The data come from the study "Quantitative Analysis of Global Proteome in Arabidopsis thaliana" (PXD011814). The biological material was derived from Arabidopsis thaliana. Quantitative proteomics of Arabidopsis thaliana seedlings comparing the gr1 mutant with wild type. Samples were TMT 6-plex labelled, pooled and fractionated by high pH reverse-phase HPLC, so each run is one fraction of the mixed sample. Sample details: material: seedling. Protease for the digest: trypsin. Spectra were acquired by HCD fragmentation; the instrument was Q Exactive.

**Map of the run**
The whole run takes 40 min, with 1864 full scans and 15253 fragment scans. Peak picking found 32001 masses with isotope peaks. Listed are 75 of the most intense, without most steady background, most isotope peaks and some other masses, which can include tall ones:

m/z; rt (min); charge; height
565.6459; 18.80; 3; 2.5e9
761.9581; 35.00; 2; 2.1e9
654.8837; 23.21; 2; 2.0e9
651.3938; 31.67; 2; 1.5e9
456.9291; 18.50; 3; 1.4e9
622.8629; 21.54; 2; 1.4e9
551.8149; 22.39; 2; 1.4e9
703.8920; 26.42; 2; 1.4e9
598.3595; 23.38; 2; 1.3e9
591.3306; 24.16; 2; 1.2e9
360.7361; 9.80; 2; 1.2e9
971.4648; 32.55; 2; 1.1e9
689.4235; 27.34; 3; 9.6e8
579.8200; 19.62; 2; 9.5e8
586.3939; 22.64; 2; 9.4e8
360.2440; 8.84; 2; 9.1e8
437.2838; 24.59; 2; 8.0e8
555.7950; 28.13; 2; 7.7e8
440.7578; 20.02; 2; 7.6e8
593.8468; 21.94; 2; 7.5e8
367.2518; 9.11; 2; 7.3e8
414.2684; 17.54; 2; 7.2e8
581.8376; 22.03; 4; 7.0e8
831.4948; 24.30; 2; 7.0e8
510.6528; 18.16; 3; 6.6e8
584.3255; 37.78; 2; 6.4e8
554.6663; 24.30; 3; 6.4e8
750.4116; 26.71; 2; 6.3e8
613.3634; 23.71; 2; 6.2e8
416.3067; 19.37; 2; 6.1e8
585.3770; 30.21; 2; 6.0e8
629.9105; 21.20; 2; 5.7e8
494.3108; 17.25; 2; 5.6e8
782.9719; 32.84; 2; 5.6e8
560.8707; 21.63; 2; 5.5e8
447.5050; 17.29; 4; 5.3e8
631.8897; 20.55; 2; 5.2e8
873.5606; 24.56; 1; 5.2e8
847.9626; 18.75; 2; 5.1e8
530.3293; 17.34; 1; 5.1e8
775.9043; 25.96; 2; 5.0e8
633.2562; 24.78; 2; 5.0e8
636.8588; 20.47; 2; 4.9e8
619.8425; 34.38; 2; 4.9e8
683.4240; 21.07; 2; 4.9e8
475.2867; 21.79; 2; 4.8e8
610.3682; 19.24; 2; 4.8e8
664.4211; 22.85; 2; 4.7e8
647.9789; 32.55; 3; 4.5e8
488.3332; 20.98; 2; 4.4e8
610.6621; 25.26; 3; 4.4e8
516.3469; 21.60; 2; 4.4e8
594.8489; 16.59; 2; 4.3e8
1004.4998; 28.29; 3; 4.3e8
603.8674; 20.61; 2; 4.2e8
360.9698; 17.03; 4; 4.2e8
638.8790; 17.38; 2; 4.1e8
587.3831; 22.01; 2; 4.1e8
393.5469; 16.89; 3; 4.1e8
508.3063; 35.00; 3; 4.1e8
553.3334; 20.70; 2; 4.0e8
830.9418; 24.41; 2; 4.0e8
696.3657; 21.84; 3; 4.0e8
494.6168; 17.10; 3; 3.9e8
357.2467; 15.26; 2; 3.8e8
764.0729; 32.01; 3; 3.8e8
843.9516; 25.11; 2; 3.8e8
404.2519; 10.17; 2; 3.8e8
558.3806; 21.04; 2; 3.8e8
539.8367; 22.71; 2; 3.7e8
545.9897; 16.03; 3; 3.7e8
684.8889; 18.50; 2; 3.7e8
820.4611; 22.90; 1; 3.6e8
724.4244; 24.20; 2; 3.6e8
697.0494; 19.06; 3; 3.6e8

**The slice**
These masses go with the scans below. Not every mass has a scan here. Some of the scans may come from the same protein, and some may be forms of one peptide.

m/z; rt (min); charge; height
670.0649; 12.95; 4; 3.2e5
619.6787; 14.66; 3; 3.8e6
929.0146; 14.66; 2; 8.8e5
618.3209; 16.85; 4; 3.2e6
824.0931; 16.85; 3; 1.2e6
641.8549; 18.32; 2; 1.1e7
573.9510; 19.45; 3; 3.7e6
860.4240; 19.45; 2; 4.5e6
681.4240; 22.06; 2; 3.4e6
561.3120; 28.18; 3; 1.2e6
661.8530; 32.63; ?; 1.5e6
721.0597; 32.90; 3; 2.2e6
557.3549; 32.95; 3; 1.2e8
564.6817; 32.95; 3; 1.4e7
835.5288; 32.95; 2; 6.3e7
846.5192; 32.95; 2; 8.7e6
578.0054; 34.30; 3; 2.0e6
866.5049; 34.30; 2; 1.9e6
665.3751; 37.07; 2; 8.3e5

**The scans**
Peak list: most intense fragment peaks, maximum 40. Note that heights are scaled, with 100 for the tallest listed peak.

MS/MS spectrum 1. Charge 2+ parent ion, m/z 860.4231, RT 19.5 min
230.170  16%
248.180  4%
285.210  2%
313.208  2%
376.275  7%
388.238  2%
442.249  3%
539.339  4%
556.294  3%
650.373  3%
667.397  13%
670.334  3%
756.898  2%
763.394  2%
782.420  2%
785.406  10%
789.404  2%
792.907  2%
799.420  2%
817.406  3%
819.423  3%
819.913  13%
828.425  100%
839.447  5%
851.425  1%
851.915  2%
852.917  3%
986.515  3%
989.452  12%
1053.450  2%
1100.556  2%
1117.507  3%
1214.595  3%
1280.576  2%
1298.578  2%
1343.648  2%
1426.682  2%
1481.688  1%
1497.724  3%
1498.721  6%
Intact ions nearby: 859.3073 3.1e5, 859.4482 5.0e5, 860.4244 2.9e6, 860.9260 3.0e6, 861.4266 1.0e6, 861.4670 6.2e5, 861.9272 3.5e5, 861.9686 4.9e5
Top candidate: (+229.16)-M(+15.99)ENNFGDQYK(+229.16)
How sure: 99%
Peak identities:
230.170  16% "intact tag"
248.180  4% "unknown"
285.210  2% "unknown"
313.208  2% "unknown"
376.275  7% "y1"
388.238  2% "unknown"
442.249  3% "b2-CH4SO"
539.339  4% "y2"
556.294  3% "b3-CH4SO"
650.373  3% "y3-NH3"
667.397  13% "y3"
670.334  3% "b4-CH4SO"
756.898  2% "unknown"
763.394  2% "unknown"
782.420  2% "y4"
785.406  10% "unknown"
789.404  2% "unknown"
792.907  2% "unknown"
799.420  2% "unknown"
817.406  3% "b5-CH4SO"
819.423  3% "unknown"
819.913  13% "unknown"
828.425  100% "prec-CH4SO++"
839.447  5% "y5"
851.425  1% "prec-H2O++"
851.915  2% "prec-NH3++"
852.917  3% "unknown"
986.515  3% "y6"
989.452  12% "b7-CH4SO"
1053.450  2% "b7"
1100.556  2% "y7"
1117.507  3% "b8-CH4SO"
1214.595  3% "y8"
1280.576  2% "b9-CH4SO"
1298.578  2% "unknown"
1343.648  2% "y9"
1426.682  2% "unknown"
1481.688  1% "unknown"
1497.724  3% "unknown"
1498.721  6% "unknown"

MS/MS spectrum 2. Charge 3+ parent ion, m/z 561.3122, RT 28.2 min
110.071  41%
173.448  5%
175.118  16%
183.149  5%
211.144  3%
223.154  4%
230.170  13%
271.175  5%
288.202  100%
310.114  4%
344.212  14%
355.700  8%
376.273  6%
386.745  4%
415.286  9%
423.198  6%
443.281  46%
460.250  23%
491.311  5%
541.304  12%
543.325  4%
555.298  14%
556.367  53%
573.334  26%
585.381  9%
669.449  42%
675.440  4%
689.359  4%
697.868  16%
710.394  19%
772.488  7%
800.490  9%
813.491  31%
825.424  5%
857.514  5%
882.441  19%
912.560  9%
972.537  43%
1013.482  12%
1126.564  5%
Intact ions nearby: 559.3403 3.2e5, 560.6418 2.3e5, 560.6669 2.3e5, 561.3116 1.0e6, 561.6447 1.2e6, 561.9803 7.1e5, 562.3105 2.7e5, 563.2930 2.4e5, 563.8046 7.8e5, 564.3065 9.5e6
Top candidate: (+229.16)-NVLLMGDHLGDLR
How sure: 99%
Peak identities:
110.071  41% "immonium H"
173.448  5% "unknown"
175.118  16% "y1"
183.149  5% "unknown"
211.144  3% "unknown"
223.154  4% "unknown"
230.170  13% "intact tag"
271.175  5% "y2-NH3"
288.202  100% "y2"
310.114  4% "internal GDH"
344.212  14% "b1"
355.700  8% "y6++"
376.273  6% "unknown"
386.745  4% "unknown"
415.286  9% "a2"
423.198  6% "internal GDHL"
443.281  46% "b2"
460.250  23% "y4"
491.311  5% "unknown"
541.304  12% "unknown"
543.325  4% "unknown"
555.298  14% "b8++"
556.367  53% "b3"
573.334  26% "y5"
585.381  9% "unknown"
669.449  42% "b4"
675.440  4% "unknown"
689.359  4% "b11-NH3++"
697.868  16% "b11++"
710.394  19% "y6"
772.488  7% "a5"
800.490  9% "b5"
813.491  31% "unknown"
825.424  5% "y7"
857.514  5% "b6"
882.441  19% "y8"
912.560  9% "unknown"
972.537  43% "b7"
1013.482  12% "y9"
1126.564  5% "y10"

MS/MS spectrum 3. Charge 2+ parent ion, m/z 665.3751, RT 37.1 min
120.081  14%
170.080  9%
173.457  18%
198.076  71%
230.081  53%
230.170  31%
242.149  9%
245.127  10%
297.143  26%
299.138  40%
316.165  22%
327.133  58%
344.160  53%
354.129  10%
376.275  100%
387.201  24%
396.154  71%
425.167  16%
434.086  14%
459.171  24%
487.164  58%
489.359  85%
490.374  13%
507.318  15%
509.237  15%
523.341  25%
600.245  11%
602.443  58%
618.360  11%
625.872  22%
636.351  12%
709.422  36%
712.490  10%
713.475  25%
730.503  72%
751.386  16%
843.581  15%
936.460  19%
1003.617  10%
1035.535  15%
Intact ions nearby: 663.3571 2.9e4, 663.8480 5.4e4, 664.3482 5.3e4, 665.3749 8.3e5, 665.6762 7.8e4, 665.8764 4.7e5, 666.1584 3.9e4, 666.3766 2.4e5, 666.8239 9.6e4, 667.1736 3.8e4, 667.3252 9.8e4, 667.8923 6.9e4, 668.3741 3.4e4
Top candidate: no peptide assigned

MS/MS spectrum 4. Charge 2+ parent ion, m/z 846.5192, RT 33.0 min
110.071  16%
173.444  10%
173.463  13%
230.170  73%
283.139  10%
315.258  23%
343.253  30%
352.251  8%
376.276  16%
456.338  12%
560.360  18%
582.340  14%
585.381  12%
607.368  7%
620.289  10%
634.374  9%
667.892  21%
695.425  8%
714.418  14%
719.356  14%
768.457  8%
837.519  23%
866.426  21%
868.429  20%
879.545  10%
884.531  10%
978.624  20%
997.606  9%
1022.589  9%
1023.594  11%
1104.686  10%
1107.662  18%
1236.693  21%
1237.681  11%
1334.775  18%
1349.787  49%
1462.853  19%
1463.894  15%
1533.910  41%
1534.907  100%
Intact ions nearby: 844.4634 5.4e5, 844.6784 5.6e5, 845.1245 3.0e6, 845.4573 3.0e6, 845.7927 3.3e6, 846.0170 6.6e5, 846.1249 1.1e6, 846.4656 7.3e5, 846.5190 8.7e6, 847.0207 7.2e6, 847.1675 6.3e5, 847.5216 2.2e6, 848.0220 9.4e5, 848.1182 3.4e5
Top candidate: not identified

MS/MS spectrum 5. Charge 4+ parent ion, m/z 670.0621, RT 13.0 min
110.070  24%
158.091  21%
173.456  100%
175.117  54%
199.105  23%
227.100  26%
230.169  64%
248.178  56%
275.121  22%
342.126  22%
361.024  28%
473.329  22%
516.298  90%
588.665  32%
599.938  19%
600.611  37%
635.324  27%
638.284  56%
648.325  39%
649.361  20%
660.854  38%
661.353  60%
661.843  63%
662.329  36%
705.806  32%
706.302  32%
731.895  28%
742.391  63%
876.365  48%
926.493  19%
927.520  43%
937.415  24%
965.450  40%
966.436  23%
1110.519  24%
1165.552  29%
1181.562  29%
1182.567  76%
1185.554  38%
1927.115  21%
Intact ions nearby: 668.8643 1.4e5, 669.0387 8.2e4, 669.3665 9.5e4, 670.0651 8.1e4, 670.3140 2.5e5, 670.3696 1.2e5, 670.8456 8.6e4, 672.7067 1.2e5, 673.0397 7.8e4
Top candidate: no reliable match

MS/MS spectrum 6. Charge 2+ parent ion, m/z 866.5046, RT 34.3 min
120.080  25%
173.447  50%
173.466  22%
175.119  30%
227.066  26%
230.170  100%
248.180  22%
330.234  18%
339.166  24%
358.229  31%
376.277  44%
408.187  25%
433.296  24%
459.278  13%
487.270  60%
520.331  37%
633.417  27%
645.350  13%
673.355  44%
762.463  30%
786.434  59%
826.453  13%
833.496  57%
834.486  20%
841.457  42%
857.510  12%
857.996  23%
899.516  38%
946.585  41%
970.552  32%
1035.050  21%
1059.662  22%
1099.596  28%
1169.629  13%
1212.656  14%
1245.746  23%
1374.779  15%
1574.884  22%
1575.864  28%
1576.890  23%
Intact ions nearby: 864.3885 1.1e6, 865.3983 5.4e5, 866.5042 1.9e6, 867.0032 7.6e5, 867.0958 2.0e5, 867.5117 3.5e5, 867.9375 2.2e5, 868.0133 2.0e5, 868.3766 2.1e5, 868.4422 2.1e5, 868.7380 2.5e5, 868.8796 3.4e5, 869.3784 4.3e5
Top candidate: (+229.16)-QEWLLAELSGK(+229.16)
How sure: 99%
Peak identities:
120.080  25% "unknown"
173.447  50% "unknown"
173.466  22% "unknown"
175.119  30% "unknown"
227.066  26% "unknown"
230.170  100% "intact tag"
248.180  22% "unknown"
330.234  18% "a1"
339.166  24% "unknown"
358.229  31% "b1"
376.277  44% "y1"
408.187  25% "unknown"
433.296  24% "y2"
459.278  13% "a2"
487.270  60% "b2"
520.331  37% "y3"
633.417  27% "y4"
645.350  13% "a3"
673.355  44% "b3"
762.463  30% "y5"
786.434  59% "b4"
826.453  13% "unknown"
833.496  57% "y6"
834.486  20% "unknown"
841.457  42% "unknown"
857.510  12% "prec-H2O++"
857.996  23% "prec-NH3++"
899.516  38% "b5"
946.585  41% "y7"
970.552  32% "b6"
1035.050  21% "unknown"
1059.662  22% "y8"
1099.596  28% "b7"
1169.629  13% "unknown"
1212.656  14% "unknown"
1245.746  23% "y9"
1374.779  15% "y10"
1574.884  22% "unknown"
1575.864  28% "unknown"
1576.890  23% "unknown"

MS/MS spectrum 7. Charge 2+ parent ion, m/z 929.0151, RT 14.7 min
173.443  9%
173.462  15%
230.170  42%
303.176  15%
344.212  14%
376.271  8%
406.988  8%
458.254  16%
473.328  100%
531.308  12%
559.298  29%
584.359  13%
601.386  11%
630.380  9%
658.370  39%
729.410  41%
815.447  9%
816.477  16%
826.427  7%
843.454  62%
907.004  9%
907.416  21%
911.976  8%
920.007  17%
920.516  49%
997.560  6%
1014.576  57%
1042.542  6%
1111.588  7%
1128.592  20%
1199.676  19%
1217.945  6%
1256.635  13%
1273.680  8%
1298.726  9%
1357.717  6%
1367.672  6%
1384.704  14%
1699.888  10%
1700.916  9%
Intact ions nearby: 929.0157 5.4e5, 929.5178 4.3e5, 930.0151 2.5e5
Top candidate: (+229.16)-NNTVANPTSQQPK(+229.16)
How sure: 99%
Peak identities:
173.443  9% "unknown"
173.462  15% "unknown"
230.170  42% "intact tag"
303.176  15% "unknown"
344.212  14% "b1"
376.271  8% "y1"
406.988  8% "unknown"
458.254  16% "b2"
473.328  100% "y2"
531.308  12% "a3"
559.298  29% "b3"
584.359  13% "y3-NH3"
601.386  11% "y3"
630.380  9% "a4"
658.370  39% "b4"
729.410  41% "b5"
815.447  9% "unknown"
816.477  16% "y5"
826.427  7% "b6-NH3"
843.454  62% "b6"
907.004  9% "unknown"
907.416  21% "unknown"
911.976  8% "unknown"
920.007  17% "prec-H2O++"
920.516  49% "prec-NH3++"
997.560  6% "y7-NH3"
1014.576  57% "y7"
1042.542  6% "unknown"
1111.588  7% "y8-NH3"
1128.592  20% "b9"
1199.676  19% "y9"
1217.945  6% "unknown"
1256.635  13% "b10"
1273.680  8% "unknown"
1298.726  9% "y10"
1357.717  6% "unknown"
1367.672  6% "b11-NH3"
1384.704  14% "b11"
1699.888  10% "unknown"
1700.916  9% "unknown"

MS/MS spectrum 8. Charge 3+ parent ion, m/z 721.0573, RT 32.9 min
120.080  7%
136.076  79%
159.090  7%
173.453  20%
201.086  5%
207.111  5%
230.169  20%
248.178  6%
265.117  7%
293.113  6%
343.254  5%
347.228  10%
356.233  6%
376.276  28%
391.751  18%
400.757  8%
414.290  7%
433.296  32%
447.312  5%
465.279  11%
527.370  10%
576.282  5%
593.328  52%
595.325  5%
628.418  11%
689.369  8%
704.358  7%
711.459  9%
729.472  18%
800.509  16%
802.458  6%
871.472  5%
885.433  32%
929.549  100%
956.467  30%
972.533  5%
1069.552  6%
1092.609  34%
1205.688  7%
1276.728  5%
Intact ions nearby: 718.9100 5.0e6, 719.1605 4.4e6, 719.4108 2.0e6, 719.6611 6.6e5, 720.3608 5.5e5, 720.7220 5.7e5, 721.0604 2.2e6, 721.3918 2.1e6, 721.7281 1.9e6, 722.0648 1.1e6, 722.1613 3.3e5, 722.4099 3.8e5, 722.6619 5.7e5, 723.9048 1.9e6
Top candidate: (+229.16)-IALTTAEYLAYEC(+57.02)GK(+229.16)
How sure: 99%
Peak identities:
120.080  7% "unknown"
136.076  79% "immonium Y"
159.090  7% "unknown"
173.453  20% "unknown"
201.086  5% "internal AE"
207.111  5% "unknown"
230.169  20% "intact tag"
248.178  6% "unknown"
265.117  7% "internal EY-CO"
293.113  6% "internal EY"
343.254  5% "b1"
347.228  10% "unknown"
356.233  6% "unknown"
376.276  28% "y1"
391.751  18% "unknown"
400.757  8% "unknown"
414.290  7% "b2"
433.296  32% "y2"
447.312  5% "unknown"
465.279  11% "unknown"
527.370  10% "b3"
576.282  5% "unknown"
593.328  52% "y3"
595.325  5% "unknown"
628.418  11% "b4"
689.369  8% "unknown"
704.358  7% "y4-H2O"
711.459  9% "b5-H2O"
729.472  18% "b5"
800.509  16% "b6"
802.458  6% "unknown"
871.472  5% "unknown"
885.433  32% "y5"
929.549  100% "b7"
956.467  30% "y6"
972.533  5% "unknown"
1069.552  6% "y7"
1092.609  34% "b8"
1205.688  7% "b9"
1276.728  5% "b10"

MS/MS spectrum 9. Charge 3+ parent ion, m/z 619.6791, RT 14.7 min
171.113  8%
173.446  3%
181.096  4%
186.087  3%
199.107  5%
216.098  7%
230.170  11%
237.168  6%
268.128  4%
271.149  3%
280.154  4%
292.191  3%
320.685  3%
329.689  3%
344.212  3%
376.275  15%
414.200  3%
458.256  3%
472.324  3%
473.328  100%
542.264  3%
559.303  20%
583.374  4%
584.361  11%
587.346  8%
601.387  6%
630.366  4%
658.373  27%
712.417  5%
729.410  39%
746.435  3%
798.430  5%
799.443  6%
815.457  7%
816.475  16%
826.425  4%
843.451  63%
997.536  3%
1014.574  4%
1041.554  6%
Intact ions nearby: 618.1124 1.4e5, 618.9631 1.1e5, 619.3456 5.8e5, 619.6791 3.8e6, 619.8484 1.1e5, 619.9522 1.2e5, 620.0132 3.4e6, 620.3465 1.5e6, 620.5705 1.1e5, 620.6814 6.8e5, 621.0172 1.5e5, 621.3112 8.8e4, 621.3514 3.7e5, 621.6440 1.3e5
The same neutral mass as scan 7, at another charge and at about the same time. Recurring here: scan 7's b4, b5, b6, y1, y2, y3, y5 and y7.
Top candidate: (+229.16)-NNTVANPTSQQPK(+229.16)
How sure: 99%
Peak identities:
171.113  8% "internal VA"
173.446  3% "unknown"
181.096  4% "internal PT-H2O"
186.087  3% "internal AN"
199.107  5% "internal PT"
216.098  7% "internal NT"
230.170  11% "intact tag"
237.168  6% "y2++"
268.128  4% "unknown"
271.149  3% "unknown"
280.154  4% "unknown"
292.191  3% "unknown"
320.685  3% "unknown"
329.689  3% "unknown"
344.212  3% "b1"
376.275  15% "y1"
414.200  3% "internal PTSQ"
458.256  3% "b2"
472.324  3% "unknown"
473.328  100% "y2"
542.264  3% "unknown"
559.303  20% "b3"
583.374  4% "y3-H2O"
584.361  11% "y3-NH3"
587.346  8% "unknown"
601.387  6% "y3"
630.366  4% "unknown"
658.373  27% "b4"
712.417  5% "y4-NH3"
729.410  39% "b5"
746.435  3% "unknown"
798.430  5% "unknown"
799.443  6% "y5-NH3"
815.457  7% "a6"
816.475  16% "y5"
826.425  4% "b6-NH3"
843.451  63% "b6"
997.536  3% "unknown"
1014.574  4% "y7"
1041.554  6% "b8"

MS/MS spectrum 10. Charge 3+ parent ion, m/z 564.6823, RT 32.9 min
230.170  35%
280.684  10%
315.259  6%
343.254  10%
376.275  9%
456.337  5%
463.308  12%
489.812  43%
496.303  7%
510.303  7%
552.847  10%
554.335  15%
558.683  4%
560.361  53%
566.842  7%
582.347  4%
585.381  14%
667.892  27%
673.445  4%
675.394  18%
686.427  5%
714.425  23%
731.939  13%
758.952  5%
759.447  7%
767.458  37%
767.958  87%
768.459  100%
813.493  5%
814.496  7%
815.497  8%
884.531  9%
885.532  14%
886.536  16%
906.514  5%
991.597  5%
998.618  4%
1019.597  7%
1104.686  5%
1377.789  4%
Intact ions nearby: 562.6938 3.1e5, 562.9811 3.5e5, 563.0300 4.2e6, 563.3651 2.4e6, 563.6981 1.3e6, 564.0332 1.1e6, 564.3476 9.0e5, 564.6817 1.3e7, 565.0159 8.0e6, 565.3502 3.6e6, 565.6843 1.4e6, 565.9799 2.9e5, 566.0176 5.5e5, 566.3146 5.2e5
Top candidate: none found

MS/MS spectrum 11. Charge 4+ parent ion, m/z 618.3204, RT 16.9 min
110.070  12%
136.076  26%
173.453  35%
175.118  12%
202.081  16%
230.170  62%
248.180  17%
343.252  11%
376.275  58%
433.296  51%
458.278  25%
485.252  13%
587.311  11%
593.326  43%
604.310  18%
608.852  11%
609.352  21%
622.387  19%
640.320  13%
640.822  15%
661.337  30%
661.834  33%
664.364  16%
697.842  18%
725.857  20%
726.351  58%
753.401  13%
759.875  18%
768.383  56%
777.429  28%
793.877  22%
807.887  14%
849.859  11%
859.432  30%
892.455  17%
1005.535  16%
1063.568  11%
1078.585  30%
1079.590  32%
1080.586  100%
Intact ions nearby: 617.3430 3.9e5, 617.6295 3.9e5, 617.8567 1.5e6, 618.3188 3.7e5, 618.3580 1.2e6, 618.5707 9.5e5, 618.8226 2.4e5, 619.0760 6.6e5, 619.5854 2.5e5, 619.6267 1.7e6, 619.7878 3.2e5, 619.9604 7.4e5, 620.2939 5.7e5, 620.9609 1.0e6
Top candidate: (+229.16)-VGVHHYNGNNVDLGTAC(+57.02)GK(+229.16)
How sure: 90%
Peak identities:
110.070  12% "immonium H"
136.076  26% "immonium Y"
173.453  35% "unknown"
175.118  12% "unknown"
202.081  16% "unknown"
230.170  62% "intact tag"
248.180  17% "unknown"
343.252  11% "unknown"
376.275  58% "y1"
433.296  51% "y2"
458.278  25% "unknown"
485.252  13% "unknown"
587.311  11% "unknown"
593.326  43% "y3"
604.310  18% "b9++"
608.852  11% "unknown"
609.352  21% "unknown"
622.387  19% "b4"
640.320  13% "unknown"
640.822  15% "unknown"
661.337  30% "b10++"
661.834  33% "b10++ 13C"
664.364  16% "y4"
697.842  18% "unknown"
725.857  20% "unknown"
726.351  58% "unknown"
753.401  13% "unknown"
759.875  18% "b12-NH3++"
768.383  56% "b12++"
777.429  28% "unknown"
793.877  22% "unknown"
807.887  14% "unknown"
849.859  11% "unknown"
859.432  30% "unknown"
892.455  17% "unknown"
1005.535  16% "unknown"
1063.568  11% "unknown"
1078.585  30% "unknown"
1079.590  32% "unknown"
1080.586  100% "unknown"

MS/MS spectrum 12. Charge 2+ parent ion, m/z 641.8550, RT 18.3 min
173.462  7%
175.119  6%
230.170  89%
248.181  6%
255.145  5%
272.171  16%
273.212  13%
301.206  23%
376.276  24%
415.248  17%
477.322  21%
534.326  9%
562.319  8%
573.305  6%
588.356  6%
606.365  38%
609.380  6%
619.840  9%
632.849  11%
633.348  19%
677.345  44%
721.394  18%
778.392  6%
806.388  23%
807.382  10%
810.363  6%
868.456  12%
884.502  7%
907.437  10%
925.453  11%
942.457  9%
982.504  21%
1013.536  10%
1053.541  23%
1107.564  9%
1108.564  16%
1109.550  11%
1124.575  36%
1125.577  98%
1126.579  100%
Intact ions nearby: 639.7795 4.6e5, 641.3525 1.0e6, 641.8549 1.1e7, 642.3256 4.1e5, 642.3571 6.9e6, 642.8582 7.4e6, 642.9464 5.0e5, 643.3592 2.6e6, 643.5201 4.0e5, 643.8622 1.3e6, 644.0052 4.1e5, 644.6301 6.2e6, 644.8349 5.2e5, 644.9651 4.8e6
Top candidate: (+229.16)-ANFDETK(+229.16)
How sure: 99%
Peak identities:
173.462  7% "unknown"
175.119  6% "unknown"
230.170  89% "intact tag"
248.181  6% "unknown"
255.145  5% "unknown"
272.171  16% "unknown"
273.212  13% "a1"
301.206  23% "b1"
376.276  24% "y1"
415.248  17% "b2"
477.322  21% "y2"
534.326  9% "a3"
562.319  8% "b3"
573.305  6% "unknown"
588.356  6% "y3-H2O"
606.365  38% "y3"
609.380  6% "unknown"
619.840  9% "unknown"
632.849  11% "prec-H2O++"
633.348  19% "prec-NH3++"
677.345  44% "b4"
721.394  18% "y4"
778.392  6% "a5"
806.388  23% "b5"
807.382  10% "unknown"
810.363  6% "unknown"
868.456  12% "y5"
884.502  7% "unknown"
907.437  10% "b6"
925.453  11% "unknown"
942.457  9% "unknown"
982.504  21% "y6"
1013.536  10% "unknown"
1053.541  23% "unknown"
1107.564  9% "unknown"
1108.564  16% "unknown"
1109.550  11% "unknown"
1124.575  36% "unknown"
1125.577  98% "unknown"
1126.579  100% "unknown"

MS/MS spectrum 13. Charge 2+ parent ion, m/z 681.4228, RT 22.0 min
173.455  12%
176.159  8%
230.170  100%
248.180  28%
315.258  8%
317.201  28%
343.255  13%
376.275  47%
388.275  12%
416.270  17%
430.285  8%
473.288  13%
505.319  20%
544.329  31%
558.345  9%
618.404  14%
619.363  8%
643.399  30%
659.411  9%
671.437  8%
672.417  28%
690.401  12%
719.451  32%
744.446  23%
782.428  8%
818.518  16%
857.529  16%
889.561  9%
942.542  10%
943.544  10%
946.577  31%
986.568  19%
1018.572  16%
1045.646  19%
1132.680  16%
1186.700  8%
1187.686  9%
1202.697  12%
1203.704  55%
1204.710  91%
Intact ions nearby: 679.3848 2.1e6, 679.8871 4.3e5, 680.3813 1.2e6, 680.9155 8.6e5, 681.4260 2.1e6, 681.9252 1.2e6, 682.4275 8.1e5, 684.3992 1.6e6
Top candidate: (+229.16)-SVGAVTLEK(+229.16)
How sure: 99%
Peak identities:
173.455  12% "unknown"
176.159  8% "unknown"
230.170  100% "intact tag"
248.180  28% "unknown"
315.258  8% "unknown"
317.201  28% "b1"
343.255  13% "unknown"
376.275  47% "y1"
388.275  12% "a2"
416.270  17% "b2"
430.285  8% "unknown"
473.288  13% "b3"
505.319  20% "y2"
544.329  31% "b4"
558.345  9% "unknown"
618.404  14% "y3"
619.363  8% "unknown"
643.399  30% "b5"
659.411  9% "unknown"
671.437  8% "unknown"
672.417  28% "prec-H2O++"
690.401  12% "unknown"
719.451  32% "y4"
744.446  23% "b6"
782.428  8% "unknown"
818.518  16% "y5"
857.529  16% "b7"
889.561  9% "y6"
942.542  10% "unknown"
943.544  10% "unknown"
946.577  31% "y7"
986.568  19% "b8"
1018.572  16% "unknown"
1045.646  19% "y8"
1132.680  16% "unknown"
1186.700  8% "unknown"
1187.686  9% "unknown"
1202.697  12% "unknown"
1203.704  55% "unknown"
1204.710  91% "unknown"

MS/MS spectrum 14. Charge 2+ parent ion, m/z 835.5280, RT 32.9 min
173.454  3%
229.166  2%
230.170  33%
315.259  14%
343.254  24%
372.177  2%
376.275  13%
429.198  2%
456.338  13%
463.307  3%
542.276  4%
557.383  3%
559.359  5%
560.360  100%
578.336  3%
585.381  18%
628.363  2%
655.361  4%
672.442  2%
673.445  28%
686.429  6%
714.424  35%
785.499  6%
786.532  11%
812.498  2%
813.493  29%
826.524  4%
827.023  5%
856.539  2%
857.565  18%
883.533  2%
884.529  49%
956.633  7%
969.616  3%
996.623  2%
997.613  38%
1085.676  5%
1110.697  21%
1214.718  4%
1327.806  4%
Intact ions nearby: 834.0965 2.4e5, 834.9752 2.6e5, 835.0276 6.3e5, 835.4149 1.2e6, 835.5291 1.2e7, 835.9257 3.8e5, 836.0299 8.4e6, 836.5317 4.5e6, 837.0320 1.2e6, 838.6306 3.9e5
Top candidate: (+229.16)-ILEEVAIIPSK(+229.16)
How sure: 99%
Peak identities:
173.454  3% "unknown"
229.166  2% "unknown"
230.170  33% "intact tag"
315.259  14% "a1"
343.254  24% "b1"
372.177  2% "internal LEE"
376.275  13% "y1"
429.198  2% "internal EEVA"
456.338  13% "b2"
463.307  3% "y2"
542.276  4% "unknown"
557.383  3% "a3"
559.359  5% "unknown"
560.360  100% "y3"
578.336  3% "unknown"
585.381  18% "b3"
628.363  2% "unknown"
655.361  4% "unknown"
672.442  2% "unknown"
673.445  28% "y4"
686.429  6% "a4"
714.424  35% "b4"
785.499  6% "a5"
786.532  11% "y5"
812.498  2% "unknown"
813.493  29% "b5"
826.524  4% "prec-H2O++"
827.023  5% "prec-NH3++"
856.539  2% "a6"
857.565  18% "y6"
883.533  2% "unknown"
884.529  49% "b6"
956.633  7% "y7"
969.616  3% "a7"
996.623  2% "unknown"
997.613  38% "b7"
1085.676  5% "y8"
1110.697  21% "b8"
1214.718  4% "y9"
1327.806  4% "y10"

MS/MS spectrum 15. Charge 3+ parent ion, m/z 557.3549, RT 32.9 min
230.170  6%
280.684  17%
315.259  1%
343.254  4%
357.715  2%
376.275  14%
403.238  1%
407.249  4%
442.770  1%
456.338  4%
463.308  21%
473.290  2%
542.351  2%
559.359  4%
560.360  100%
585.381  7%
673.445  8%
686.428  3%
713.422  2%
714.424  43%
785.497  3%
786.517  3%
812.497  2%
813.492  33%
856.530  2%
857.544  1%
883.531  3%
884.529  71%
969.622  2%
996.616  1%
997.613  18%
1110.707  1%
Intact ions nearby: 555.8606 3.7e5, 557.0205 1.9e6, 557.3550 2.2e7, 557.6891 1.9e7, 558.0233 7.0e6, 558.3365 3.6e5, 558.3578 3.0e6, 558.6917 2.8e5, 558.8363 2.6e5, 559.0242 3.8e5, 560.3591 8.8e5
The same neutral mass as scan 14, at another charge and at about the same time. Shared peaks include that scan's b5, b6, b7, b8, y1, y2, y3 and y4.
Top candidate: (+229.16)-ILEEVAIIPSK(+229.16)
How sure: 99%
Peak identities:
230.170  6% "intact tag"
280.684  17% "y3++"
315.259  1% "a1"
343.254  4% "b1"
357.715  2% "unknown"
376.275  14% "y1"
403.238  1% "unknown"
407.249  4% "unknown"
442.770  1% "unknown"
456.338  4% "b2"
463.308  21% "y2"
473.290  2% "unknown"
542.351  2% "y3-H2O"
559.359  4% "unknown"
560.360  100% "y3"
585.381  7% "b3"
673.445  8% "y4"
686.428  3% "a4"
713.422  2% "unknown"
714.424  43% "b4"
785.497  3% "a5"
786.517  3% "unknown"
812.497  2% "unknown"
813.492  33% "b5"
856.530  2% "a6"
857.544  1% "unknown"
883.531  3% "unknown"
884.529  71% "b6"
969.622  2% "a7"
996.616  1% "unknown"
997.613  18% "b7"
1110.707  1% "b8"

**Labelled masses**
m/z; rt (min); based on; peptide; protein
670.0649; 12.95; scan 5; unknown; -
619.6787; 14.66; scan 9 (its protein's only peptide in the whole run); (+229.16)-NNTVANPTSQQPK(+229.16); DDI1 (rests on one peptide)
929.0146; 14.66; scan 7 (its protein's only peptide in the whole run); (+229.16)-NNTVANPTSQQPK(+229.16); DDI1 (rests on one peptide)
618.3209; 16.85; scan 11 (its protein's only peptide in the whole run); (+229.16)-VGVHHYNGNNVDLGTAC(+57.02)GK(+229.16); RPL30B (rests on one peptide)
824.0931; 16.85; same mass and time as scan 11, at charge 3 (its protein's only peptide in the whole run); (+229.16)-VGVHHYNGNNVDLGTAC(+57.02)GK(+229.16); RPL30B (rests on one peptide)
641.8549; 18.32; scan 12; (+229.16)-ANFDETK(+229.16); PPC3
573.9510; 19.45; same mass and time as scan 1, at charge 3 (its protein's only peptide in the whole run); (+229.16)-M(+15.99)ENNFGDQYK(+229.16); EGY2 (rests on one peptide)
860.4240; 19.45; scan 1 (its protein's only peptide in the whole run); (+229.16)-M(+15.99)ENNFGDQYK(+229.16); EGY2 (rests on one peptide)
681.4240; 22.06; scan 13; (+229.16)-SVGAVTLEK(+229.16); Protein RETICULATA-RELATED 1, chloroplastic (A0A654G4D5)
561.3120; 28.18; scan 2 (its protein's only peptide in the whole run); (+229.16)-NVLLMGDHLGDLR; 5'-nucleotidase (F4ITW1) (rests on one peptide)
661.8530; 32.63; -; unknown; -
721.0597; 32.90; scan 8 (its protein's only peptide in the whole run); (+229.16)-IALTTAEYLAYEC(+57.02)GK(+229.16); VHA-B2 (or a close relative) (rests on one peptide)
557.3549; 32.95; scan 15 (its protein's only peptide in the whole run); (+229.16)-ILEEVAIIPSK(+229.16); RPS17A (or a close relative) (rests on one peptide)
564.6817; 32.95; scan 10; unknown; -
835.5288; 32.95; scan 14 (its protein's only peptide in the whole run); (+229.16)-ILEEVAIIPSK(+229.16); RPS17A (or a close relative) (rests on one peptide)
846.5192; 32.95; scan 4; unknown; -
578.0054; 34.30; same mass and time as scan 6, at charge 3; (+229.16)-QEWLLAELSGK(+229.16); PPC3
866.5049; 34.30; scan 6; (+229.16)-QEWLLAELSGK(+229.16); PPC3
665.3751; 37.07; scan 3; unknown; -

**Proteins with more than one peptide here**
- Scans 6 and 12: 2 peptides of Phosphoenolpyruvate carboxylase 3 (PPC3, Q84VW9). These scans cover residues 484-494 and 859-865 of its 968 residues.